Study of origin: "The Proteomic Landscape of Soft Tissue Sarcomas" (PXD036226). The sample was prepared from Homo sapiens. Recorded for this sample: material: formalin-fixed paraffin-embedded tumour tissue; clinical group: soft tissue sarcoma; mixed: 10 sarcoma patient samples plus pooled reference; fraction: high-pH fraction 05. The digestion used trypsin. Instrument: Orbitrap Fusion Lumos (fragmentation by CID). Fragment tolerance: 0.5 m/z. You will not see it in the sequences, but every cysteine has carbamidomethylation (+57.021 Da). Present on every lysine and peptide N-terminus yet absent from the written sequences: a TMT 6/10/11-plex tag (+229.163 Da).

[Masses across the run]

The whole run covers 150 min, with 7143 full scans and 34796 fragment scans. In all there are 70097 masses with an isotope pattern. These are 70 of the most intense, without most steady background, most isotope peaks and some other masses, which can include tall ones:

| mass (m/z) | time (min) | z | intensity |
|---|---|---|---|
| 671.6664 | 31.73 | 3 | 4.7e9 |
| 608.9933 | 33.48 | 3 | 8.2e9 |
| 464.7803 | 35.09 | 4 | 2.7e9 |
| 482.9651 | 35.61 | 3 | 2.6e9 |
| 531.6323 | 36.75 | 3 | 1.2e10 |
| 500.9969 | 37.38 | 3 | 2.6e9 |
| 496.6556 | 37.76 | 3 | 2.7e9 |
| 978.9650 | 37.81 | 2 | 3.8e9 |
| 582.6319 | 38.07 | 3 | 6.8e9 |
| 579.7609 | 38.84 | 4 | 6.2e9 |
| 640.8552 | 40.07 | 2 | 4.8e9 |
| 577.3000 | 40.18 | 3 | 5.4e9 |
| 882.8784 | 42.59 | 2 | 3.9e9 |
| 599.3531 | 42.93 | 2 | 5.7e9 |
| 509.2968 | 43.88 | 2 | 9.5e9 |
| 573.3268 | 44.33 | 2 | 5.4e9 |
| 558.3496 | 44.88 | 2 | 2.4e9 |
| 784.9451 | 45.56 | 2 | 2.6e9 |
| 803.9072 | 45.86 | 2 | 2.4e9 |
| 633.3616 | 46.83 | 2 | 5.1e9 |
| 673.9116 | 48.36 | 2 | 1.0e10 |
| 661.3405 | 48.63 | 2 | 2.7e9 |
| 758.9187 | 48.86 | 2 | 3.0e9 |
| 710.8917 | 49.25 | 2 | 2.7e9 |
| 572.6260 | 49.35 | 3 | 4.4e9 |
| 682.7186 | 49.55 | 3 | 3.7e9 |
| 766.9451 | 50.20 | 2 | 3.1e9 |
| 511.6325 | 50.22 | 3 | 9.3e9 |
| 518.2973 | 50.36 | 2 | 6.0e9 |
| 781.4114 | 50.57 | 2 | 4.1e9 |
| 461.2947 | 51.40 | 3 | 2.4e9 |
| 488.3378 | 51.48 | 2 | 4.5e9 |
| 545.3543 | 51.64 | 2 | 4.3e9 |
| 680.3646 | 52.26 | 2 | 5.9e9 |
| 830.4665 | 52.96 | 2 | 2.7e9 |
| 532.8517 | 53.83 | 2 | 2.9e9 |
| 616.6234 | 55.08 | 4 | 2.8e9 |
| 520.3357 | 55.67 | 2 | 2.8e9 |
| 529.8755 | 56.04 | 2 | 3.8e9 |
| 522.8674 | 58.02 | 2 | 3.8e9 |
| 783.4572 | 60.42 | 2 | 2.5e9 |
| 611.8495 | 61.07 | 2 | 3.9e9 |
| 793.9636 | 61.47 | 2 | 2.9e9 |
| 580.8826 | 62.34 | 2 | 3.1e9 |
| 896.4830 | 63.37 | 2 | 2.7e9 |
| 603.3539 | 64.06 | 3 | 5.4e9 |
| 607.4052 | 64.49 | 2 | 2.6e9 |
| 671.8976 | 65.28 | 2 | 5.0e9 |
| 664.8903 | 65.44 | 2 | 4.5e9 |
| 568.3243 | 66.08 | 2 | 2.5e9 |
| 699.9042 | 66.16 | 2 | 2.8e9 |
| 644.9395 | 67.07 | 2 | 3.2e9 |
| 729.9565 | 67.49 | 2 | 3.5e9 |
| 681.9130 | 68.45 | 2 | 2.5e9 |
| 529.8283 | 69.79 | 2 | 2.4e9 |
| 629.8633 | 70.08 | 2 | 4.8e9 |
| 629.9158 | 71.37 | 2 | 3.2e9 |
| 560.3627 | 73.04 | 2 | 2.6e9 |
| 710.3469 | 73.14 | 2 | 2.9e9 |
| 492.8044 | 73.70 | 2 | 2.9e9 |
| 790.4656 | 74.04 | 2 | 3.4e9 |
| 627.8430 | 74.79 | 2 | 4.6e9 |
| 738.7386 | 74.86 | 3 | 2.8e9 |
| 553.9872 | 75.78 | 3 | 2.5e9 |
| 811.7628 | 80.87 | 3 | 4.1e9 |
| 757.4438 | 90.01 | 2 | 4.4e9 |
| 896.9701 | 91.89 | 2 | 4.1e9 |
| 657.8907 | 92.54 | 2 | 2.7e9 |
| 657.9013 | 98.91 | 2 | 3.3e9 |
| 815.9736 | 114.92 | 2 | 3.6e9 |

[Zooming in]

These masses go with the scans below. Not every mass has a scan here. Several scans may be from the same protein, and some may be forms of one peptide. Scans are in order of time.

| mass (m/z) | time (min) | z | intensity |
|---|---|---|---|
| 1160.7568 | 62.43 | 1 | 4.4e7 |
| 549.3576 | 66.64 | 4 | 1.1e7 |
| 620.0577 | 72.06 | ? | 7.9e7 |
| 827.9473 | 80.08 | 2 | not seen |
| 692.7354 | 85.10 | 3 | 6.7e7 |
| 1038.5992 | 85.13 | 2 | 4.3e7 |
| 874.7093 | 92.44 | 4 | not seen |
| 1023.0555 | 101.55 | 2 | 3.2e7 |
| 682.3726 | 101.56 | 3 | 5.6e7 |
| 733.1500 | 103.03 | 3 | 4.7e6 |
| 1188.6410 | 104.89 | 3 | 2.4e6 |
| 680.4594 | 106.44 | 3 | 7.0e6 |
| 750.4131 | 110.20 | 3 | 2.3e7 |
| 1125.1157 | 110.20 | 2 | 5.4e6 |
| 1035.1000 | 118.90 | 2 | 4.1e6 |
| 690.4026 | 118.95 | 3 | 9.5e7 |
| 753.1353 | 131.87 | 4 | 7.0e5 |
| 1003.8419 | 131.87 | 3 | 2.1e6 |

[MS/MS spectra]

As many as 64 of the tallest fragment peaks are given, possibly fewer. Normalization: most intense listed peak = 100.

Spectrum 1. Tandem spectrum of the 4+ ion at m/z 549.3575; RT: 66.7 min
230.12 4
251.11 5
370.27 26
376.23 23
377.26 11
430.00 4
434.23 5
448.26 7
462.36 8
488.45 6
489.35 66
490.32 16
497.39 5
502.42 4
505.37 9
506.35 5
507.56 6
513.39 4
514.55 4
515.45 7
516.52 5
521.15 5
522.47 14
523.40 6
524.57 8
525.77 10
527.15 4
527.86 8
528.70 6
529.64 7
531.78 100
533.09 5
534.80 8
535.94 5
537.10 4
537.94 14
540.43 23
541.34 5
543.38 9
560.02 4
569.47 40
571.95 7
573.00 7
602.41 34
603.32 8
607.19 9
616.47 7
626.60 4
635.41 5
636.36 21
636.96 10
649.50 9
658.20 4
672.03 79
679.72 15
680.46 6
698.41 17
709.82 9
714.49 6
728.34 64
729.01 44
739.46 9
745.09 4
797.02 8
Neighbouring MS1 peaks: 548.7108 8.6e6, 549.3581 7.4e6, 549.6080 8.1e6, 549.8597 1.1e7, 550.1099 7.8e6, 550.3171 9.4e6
Best match: none found

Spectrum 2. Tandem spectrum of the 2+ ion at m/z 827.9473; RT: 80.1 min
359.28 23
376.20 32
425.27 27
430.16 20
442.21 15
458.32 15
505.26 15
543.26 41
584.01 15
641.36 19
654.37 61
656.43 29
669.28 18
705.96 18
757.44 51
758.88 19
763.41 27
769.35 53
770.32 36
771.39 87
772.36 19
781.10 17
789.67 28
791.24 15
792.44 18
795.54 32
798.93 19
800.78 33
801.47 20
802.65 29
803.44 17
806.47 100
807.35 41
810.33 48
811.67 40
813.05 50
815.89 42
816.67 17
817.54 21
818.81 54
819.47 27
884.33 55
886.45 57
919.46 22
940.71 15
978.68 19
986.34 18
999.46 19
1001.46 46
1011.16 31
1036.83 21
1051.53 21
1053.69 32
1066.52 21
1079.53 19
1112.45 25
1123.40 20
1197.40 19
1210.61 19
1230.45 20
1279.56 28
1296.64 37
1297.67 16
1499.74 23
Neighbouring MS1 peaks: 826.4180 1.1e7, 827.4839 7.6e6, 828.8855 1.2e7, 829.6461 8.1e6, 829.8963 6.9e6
Best match: EAILDN(+0.98)DFMK (confidence 99%)
Peak labels: 359.28: b1 or y1-NH3, 376.20: y1, 430.16: b2, 543.26: b3, 654.37: y3, 656.43: b4, 769.35: y4, 771.39: b5, 772.36: b5 isotope, 818.81: precursor-H2O 2+, 884.33: y5, 886.45: b6, 999.46: y6, 1001.46: b7, 1112.45: y7, 1279.56: b9, 1296.64: y9, 1297.67: y9 isotope

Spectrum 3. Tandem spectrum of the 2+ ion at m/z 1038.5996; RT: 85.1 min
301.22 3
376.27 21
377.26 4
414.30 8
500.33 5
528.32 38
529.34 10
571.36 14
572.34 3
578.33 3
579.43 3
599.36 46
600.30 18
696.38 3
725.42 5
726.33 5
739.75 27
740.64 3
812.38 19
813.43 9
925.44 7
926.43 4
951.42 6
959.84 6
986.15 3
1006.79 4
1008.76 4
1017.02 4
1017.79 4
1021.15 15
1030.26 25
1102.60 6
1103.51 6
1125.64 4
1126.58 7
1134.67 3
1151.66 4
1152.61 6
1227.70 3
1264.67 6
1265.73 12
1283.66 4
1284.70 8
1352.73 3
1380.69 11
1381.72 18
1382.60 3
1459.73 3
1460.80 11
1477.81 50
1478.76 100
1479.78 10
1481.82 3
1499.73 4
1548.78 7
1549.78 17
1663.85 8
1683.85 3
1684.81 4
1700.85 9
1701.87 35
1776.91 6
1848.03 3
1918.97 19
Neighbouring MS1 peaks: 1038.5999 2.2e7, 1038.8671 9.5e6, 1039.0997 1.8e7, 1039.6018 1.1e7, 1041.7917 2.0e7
Best match: ALNAPPGTSLISFSDK (confidence 99%)
Peak labels: 301.22: b1, 376.27: y1, 377.26: y1 isotope, 414.30: b2, 500.33: a3, 528.32: b3, 529.34: b3 isotope, 571.36: a4, 578.33: y3, 599.36: b4, 600.30: b4 isotope, 696.38: b5, 725.42: y4, 739.75: y12 2+, 812.38: y5, 813.43: y5 isotope, 925.44: y6, 926.43: y6 isotope, 951.42: b8, 1125.64: y8, 1134.67: b10-NH3, 1151.66: b10, 1264.67: b11, 1265.73: y10-H2O, 1283.66: y10, 1380.69: y11, 1459.73: y12-H2O, 1460.80: y12-NH3, 1477.81: y12, 1481.82: b13-NH3, 1548.78: y13, 1683.85: b15-NH3, 1700.85: b15

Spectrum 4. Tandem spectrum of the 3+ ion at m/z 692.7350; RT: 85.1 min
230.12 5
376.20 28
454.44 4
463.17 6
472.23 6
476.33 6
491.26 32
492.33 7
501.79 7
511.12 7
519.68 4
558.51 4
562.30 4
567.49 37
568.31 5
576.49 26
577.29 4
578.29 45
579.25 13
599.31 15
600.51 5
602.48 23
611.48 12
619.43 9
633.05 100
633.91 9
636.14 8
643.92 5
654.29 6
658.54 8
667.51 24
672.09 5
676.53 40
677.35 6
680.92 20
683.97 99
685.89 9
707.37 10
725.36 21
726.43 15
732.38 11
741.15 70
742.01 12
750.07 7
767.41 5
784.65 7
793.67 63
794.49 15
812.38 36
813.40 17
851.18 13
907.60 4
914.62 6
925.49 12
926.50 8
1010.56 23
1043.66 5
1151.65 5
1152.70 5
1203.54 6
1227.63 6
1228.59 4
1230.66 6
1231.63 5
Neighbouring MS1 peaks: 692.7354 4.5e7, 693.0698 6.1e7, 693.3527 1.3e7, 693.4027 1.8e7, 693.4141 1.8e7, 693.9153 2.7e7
Same neutral mass as scan 3, at another charge and at about the same time. Shared peaks include scan 3's b4, b10, y1, y3, y4, y5 and y6.
Best match: ALNAPPGTSLISFSDK (confidence 99%)
Peak labels: 376.20: y1, 476.33: b8 2+, 491.26: y2, 492.33: y2 isotope, 567.49: b10-H2O 2+, 576.49: b10 2+, 578.29: y3, 579.25: y3 isotope, 599.31: b4, 600.51: b4 isotope, 633.05: b11 2+, 667.51: b12-H2O 2+, 676.53: b12 2+, 707.37: y4-H2O, 725.36: y4, 741.15: b13-H2O 2+, 750.07: b13 2+, 793.67: b14 2+, 812.38: y5, 813.40: y5 isotope, 851.18: b15 2+, 925.49: y6, 926.50: y6 isotope, 1010.56: a9, 1151.65: b10, 1152.70: b10 isotope

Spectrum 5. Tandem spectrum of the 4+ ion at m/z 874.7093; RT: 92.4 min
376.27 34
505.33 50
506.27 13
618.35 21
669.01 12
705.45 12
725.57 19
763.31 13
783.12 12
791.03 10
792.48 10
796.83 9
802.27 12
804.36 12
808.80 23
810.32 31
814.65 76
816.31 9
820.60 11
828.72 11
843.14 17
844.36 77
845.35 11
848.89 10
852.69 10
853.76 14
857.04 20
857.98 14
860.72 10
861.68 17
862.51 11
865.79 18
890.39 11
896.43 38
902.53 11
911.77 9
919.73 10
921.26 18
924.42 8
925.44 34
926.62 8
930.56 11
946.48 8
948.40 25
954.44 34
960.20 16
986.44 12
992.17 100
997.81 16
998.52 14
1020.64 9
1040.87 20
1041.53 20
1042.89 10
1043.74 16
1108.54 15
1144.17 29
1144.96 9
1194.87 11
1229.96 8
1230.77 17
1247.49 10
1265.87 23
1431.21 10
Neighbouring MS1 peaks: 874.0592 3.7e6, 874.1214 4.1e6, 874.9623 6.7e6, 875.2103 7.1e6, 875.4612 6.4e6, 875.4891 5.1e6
Best match: EKLCYVALDFEQ(+0.98)EMATAASSSSLEK (confidence 75%) / something unlisted (confidence 25%)
Peak labels: 376.27: y1, 505.33: y2, 506.27: y2 isotope, 618.35: y3, 705.45: y4, 792.48: y5, 1020.64: y8-NH3, 1042.89: b13 2+, 1108.54: y9 or b14 2+, 1144.17: b15 2+, 1194.87: b16 2+, 1265.87: b18 2+

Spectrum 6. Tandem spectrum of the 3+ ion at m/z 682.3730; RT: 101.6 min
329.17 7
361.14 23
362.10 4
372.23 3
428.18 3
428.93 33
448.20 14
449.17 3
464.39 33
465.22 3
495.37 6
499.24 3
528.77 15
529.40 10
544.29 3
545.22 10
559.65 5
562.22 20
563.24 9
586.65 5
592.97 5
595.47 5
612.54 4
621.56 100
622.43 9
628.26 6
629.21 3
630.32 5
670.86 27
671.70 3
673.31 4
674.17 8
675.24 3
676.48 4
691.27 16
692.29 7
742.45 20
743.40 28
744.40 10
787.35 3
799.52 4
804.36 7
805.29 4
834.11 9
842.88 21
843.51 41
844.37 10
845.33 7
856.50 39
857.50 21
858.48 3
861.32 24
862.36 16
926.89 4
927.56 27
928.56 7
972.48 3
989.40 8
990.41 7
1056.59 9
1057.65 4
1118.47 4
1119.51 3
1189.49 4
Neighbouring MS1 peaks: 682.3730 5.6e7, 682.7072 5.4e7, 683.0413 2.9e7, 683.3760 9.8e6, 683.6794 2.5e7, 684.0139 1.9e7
Best match: ESLALIAEQGLENSWR (confidence 99%)
Peak labels: 361.14: y2, 362.10: y2 isotope, 428.18: b2-H2O, 428.93: b6 2+, 448.20: y3, 449.17: y3 isotope, 464.39: b7 2+, 495.37: y8 2+, 528.77: b8 2+, 544.29: y4-H2O, 545.22: y4-NH3, 559.65: y9 2+, 562.22: y4, 563.24: y4 isotope, 592.97: b9 2+, 595.47: y10 2+, 621.56: b10 2+, 630.32: b4, 673.31: y5-H2O, 691.27: y5, 692.29: y5 isotope, 742.45: b12 2+, 743.40: b5, 744.40: b5 isotope, 787.35: y6-NH3, 799.52: b13 2+, 804.36: y6, 805.29: y6 isotope, 834.11: b14-H2O 2+, 842.88: b14 2+, 856.50: b6, 857.50: b6 isotope, 861.32: y7, 862.36: y7 isotope, 927.56: b7, 928.56: b7 isotope, 989.40: y8, 1056.59: b8, 1057.65: b8 isotope, 1118.47: y9, 1119.51: y9 isotope, 1189.49: y10

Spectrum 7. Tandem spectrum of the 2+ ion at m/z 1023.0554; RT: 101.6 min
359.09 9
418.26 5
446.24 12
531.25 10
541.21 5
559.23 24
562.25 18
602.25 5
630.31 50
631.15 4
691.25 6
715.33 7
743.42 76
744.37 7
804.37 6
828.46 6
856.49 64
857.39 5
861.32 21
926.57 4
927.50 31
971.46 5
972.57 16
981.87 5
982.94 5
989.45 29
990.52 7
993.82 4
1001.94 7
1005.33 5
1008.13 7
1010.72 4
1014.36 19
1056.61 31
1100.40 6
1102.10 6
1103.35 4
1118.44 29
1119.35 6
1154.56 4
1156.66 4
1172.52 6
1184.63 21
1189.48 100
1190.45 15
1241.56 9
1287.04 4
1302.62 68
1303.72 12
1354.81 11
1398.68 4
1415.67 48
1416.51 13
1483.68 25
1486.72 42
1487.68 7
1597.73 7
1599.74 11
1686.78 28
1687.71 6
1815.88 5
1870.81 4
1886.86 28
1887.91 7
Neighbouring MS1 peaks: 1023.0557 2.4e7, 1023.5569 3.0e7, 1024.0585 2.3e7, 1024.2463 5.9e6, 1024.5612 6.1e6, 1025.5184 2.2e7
Same neutral mass as scan 6, at another charge and at about the same time. The peaks in common include scan 6's b8, y4, y5, y6, y7, y8, y9 and y10.
Best match: ESLALIAEQGLENSWR (confidence 99%)
Peak labels: 359.09: b1, 418.26: a2, 446.24: b2, 531.25: a3, 541.21: b3-H2O, 559.23: b3, 562.25: y4, 602.25: a4, 630.31: b4, 631.15: b4 isotope, 691.25: y5, 715.33: a5, 743.42: b5, 744.37: b5 isotope, 804.37: y6, 828.46: a6, 856.49: b6, 857.39: b6 isotope, 861.32: y7, 927.50: b7, 971.46: y8-H2O, 989.45: y8, 990.52: y8 isotope, 1056.61: b8, 1100.40: y9-H2O, 1118.44: y9, 1119.35: y9 isotope, 1156.66: a9, 1172.52: y10-NH3, 1184.63: b9, 1189.48: y10, 1190.45: y10 isotope, 1241.56: b10, 1302.62: y11, 1303.72: y11 isotope, 1354.81: b11, 1398.68: y12-NH3, 1415.67: y12, 1416.51: y12 isotope, 1483.68: b12, 1486.72: y13, 1487.68: y13 isotope, 1597.73: b13, 1599.74: y14, 1686.78: y15, 1687.71: y15 isotope, 1870.81: b15

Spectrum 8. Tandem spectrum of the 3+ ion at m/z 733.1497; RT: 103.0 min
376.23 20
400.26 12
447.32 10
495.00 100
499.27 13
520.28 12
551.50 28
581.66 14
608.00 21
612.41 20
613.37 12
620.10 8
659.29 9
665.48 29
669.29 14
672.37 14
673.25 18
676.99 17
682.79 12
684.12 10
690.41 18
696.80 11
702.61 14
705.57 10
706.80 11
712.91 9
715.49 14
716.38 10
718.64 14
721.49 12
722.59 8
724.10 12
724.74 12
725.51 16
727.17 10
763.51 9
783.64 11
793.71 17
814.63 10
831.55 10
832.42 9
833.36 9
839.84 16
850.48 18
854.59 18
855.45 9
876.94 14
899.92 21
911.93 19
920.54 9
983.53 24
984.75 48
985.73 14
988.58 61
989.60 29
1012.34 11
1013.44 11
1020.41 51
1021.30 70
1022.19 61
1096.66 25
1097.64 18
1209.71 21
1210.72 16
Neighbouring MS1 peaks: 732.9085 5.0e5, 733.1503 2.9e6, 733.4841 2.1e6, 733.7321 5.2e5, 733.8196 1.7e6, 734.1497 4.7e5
Best match: no peptide assigned

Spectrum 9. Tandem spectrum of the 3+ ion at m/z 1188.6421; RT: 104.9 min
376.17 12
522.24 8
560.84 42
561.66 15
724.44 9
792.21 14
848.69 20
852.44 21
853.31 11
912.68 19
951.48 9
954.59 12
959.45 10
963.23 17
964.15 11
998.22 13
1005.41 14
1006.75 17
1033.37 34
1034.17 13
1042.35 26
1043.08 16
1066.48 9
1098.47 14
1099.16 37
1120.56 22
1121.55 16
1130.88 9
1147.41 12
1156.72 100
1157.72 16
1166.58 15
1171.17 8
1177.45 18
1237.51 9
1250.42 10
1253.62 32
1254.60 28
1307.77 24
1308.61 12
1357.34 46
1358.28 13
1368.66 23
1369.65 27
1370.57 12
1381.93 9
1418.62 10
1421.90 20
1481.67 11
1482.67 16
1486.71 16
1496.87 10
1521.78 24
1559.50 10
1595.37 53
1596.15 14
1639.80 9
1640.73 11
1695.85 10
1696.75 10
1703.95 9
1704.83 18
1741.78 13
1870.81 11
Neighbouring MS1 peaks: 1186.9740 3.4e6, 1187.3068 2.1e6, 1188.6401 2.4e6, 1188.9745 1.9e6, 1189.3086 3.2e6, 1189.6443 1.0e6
Best match: AFAEKN(+0.98)NLSFIETSALDSTNVEEAFK (confidence 90%) / AFAEKNN(+0.98)LSFIETSALDSTNVEEAFK (confidence 5%)
The fragments leave the site open.
Peak labels (first sequence): 376.17: y1, 560.84: b6 2+, 852.44: y5, 853.31: y5 isotope, 912.68: b12 2+, 951.48: y6, 963.23: b13 2+, 1005.41: b5, 1006.75: b14 2+, 1042.35: b15 2+, 1098.47: b16 2+, 1120.56: b6, 1121.55: b6 isotope, 1166.58: y8, 1250.42: b19 2+, 1253.62: y9, 1254.60: y9 isotope, 1368.66: y10, 1481.67: y11, 1639.80: y13

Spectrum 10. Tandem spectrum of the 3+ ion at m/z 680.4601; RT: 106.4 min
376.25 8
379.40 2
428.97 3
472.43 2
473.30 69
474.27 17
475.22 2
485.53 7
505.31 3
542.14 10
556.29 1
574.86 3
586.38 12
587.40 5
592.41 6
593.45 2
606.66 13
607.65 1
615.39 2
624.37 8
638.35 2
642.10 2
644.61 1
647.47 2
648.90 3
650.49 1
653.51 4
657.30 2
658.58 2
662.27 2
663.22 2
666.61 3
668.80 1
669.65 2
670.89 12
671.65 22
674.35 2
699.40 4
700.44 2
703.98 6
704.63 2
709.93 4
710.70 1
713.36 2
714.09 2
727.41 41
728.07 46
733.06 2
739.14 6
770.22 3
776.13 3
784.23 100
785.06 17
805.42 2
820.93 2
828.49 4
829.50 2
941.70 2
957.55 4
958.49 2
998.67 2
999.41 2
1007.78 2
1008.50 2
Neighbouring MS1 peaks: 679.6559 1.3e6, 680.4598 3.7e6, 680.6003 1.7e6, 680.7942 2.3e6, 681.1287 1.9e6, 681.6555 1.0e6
Best match: KGIVLLEELLPK (confidence 99%)
Peak labels: 376.25: y1, 473.30: y2, 474.27: y2 isotope, 542.14: b6 2+, 586.38: y3, 592.41: y8 2+, 606.66: b7 2+, 642.10: y9 2+, 670.89: b8 2+, 699.40: y4, 700.44: y4 isotope, 727.41: b9 2+ or y11 2+, 784.23: b10 2+, 828.49: y5, 829.50: y5 isotope, 941.70: a5, 957.55: y6, 958.49: y6 isotope

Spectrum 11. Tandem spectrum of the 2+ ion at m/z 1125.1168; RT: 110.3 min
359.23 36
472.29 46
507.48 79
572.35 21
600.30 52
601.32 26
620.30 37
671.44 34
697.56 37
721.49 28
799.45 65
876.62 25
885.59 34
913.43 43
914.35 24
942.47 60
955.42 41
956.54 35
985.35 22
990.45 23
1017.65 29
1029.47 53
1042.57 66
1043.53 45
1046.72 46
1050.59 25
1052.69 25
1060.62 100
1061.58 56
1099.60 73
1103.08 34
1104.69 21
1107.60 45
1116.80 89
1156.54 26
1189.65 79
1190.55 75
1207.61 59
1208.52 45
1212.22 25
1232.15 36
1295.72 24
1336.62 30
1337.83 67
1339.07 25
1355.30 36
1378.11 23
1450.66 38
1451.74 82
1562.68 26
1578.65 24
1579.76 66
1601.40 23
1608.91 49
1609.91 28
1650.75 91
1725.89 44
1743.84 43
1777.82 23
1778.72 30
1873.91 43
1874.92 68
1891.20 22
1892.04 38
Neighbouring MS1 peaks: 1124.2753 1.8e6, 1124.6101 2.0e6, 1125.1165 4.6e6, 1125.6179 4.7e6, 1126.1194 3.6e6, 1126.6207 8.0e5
Best match: EIQAQNFFSSFTLMK (confidence 99%)
Peak labels: 359.23: b1, 472.29: b2, 507.48: y2, 572.35: a3, 600.30: b3, 601.32: b3 isotope, 620.30: y3, 671.44: b4, 721.49: y4, 799.45: b5, 913.43: b6, 914.35: b6 isotope, 955.42: y6, 1042.57: y7, 1043.53: y7 isotope, 1060.62: b7, 1061.58: b7 isotope, 1189.65: y8, 1190.55: y8 isotope, 1207.61: b8, 1208.52: b8 isotope, 1336.62: y9, 1450.66: y10, 1578.65: y11, 1725.89: b13-NH3, 1777.82: y13, 1778.72: y13 isotope, 1873.91: b14

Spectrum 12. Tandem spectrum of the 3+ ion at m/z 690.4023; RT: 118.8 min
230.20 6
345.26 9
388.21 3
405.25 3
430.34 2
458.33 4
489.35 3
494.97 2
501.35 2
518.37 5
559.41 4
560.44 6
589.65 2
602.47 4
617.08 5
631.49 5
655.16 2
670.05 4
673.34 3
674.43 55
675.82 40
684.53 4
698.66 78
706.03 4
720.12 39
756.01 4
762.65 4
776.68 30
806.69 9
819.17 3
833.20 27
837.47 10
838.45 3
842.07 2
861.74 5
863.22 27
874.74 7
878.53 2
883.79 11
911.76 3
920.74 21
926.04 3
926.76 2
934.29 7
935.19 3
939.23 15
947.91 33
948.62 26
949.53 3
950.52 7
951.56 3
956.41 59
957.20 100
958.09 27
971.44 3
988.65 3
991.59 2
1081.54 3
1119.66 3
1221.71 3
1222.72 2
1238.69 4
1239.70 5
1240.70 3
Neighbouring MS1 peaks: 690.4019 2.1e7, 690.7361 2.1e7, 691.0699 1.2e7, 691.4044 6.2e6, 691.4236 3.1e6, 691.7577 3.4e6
Best match: DLTDYLMKILTER (confidence 99%)
Peak labels: 345.26: b1, 388.21: y3-NH3, 405.25: y3, 430.34: a2, 458.33: b2, 494.97: y6 2+, 501.35: y4-NH3, 518.37: y4, 559.41: b3, 560.44: y7 2+, 617.08: y8 2+, 631.49: y5, 674.43: b4, 698.66: y9 2+, 720.12: b8 2+, 756.01: y10 2+, 776.68: b9 2+, 806.69: y11 2+, 833.20: b10 2+, 837.47: b5, 838.45: b5 isotope, 863.22: y12 2+, 883.79: b11 2+, 939.23: b12-H2O 2+, 947.91: b12 2+, 950.52: b6, 951.56: b6 isotope, 988.65: y6, 1081.54: b7, 1119.66: y7

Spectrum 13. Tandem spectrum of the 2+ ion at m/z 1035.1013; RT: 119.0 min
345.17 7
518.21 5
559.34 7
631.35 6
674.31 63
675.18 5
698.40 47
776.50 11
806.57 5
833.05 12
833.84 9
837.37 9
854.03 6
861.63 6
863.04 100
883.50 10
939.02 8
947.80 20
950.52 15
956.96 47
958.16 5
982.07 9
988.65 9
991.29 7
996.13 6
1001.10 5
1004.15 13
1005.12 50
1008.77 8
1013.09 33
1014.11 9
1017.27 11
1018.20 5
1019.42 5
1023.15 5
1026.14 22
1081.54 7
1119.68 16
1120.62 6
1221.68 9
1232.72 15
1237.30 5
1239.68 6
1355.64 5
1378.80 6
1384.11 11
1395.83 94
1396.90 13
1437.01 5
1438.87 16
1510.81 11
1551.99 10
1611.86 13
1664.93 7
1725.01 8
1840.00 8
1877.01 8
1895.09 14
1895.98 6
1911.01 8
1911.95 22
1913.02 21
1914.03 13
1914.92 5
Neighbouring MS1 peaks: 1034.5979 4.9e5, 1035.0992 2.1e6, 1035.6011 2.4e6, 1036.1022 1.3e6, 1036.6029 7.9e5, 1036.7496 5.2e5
The same neutral mass as scan 12, in a different charge state and at about the same time. Shared peaks include that scan's b11 2+, y4, y5, y6, y7, y9 2+, y11 2+ and y12 2+.
Best match: DLTDYLMKILTER (confidence 99%)
Peak labels: 345.17: b1, 518.21: y4, 559.34: b3, 631.35: y5, 674.31: b4, 675.18: b4 isotope, 698.40: y9 2+, 776.50: b9 2+, 806.57: y11 2+, 833.05: b10 2+, 837.37: b5, 854.03: y12-H2O 2+, 863.04: y12 2+, 883.50: b11 2+, 950.52: b6, 988.65: y6, 1026.14: precursor-H2O 2+, 1081.54: b7, 1119.68: y7, 1120.62: y7 isotope, 1232.72: y8, 1378.80: y9-NH3, 1395.83: y9, 1396.90: y9 isotope, 1438.87: b8, 1510.81: y10, 1551.99: b9, 1611.86: y11, 1664.93: b10, 1725.01: y12, 1877.01: b12-H2O, 1895.09: b12, 1895.98: b12 isotope

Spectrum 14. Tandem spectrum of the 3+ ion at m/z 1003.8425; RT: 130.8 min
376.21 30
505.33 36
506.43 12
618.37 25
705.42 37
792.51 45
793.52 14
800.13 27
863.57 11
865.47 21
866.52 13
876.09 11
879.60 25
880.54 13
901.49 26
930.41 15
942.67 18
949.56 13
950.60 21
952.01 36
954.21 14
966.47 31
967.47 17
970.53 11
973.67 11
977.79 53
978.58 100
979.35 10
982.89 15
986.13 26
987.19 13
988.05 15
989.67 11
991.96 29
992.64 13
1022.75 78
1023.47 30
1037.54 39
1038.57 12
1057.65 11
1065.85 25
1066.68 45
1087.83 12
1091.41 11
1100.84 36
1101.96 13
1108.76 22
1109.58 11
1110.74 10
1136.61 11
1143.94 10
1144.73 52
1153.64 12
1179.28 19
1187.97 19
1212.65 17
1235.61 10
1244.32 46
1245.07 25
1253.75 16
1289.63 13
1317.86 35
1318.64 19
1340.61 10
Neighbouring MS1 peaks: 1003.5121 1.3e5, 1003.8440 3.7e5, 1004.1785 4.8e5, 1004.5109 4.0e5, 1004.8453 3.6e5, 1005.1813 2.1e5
Best match: LCYVALDFEQ(+0.98)EMATAASSSSLEK (confidence 85%) / something unlisted (confidence 15%)
Peak labels: 376.21: y1, 505.33: y2, 506.43: y2 isotope, 618.37: y3, 705.42: y4, 792.51: y5, 793.52: y5 isotope, 800.13: b11 2+, 865.47: b12 2+, 879.60: y6, 880.54: y6 isotope, 942.67: b14-H2O 2+, 949.56: b6, 966.47: y7, 967.47: y7 isotope, 973.67: y16 2+, 1022.75: b16 2+, 1037.54: y8, 1038.57: y8 isotope, 1065.85: b17 2+, 1087.83: y18 2+, 1100.84: b18-H2O 2+, 1108.76: y9, 1244.32: b21-H2O 2+, 1317.86: b22 2+, 1340.61: b9

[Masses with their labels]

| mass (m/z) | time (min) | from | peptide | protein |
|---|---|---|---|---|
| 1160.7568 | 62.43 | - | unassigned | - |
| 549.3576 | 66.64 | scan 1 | unassigned | - |
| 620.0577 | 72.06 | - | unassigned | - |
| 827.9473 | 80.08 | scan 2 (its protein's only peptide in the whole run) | EAILDN(+0.98)DFMK | PRKG1 (rests on one peptide) |
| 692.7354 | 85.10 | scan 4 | ALNAPPGTSLISFSDK | AGXT |
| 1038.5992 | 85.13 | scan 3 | ALNAPPGTSLISFSDK | AGXT |
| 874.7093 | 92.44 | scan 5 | EKLCYVALDFEQ(+0.98)EMATAASSSSLEK (uncertain) | ACTG1 (or a close relative), if the peptide is right |
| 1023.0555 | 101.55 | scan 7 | ESLALIAEQGLENSWR | AGXT |
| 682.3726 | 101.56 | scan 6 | ESLALIAEQGLENSWR | AGXT |
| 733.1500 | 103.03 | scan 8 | unassigned | - |
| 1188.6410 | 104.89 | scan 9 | AFAEKN(+0.98)NLSFIETSALDSTNVEEAFK (site uncertain) | RAB11B |
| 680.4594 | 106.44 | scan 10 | KGIVLLEELLPK | FIS1 |
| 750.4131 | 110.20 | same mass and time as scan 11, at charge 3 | EIQAQNFFSSFTLMK | NAGK |
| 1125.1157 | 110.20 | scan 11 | EIQAQNFFSSFTLMK | NAGK |
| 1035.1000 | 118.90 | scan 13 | DLTDYLMKILTER | ACTG1 (or a close relative) |
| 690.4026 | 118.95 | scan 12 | DLTDYLMKILTER | ACTG1 (or a close relative) |
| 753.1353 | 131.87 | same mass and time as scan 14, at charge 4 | LCYVALDFEQ(+0.98)EMATAASSSSLEK | ACTG1 (or a close relative) |
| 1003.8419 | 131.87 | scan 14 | LCYVALDFEQ(+0.98)EMATAASSSSLEK | ACTG1 (or a close relative) |

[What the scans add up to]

- Scans 3, 4, 6 and 7: 2 peptides of Alanine--glyoxylate aminotransferase (AGXT, P21549). These scans cover residues 210-225 and 274-289 of its 392 residues.
- Scans 12, 13 and 14: 2 peptides of Actin, cytoplasmic 2 (ACTG1, P63261). These scans cover residues 184-196 and 216-238 of its 375 residues. Each could also come from a close relative. Scan 5 may belong here too.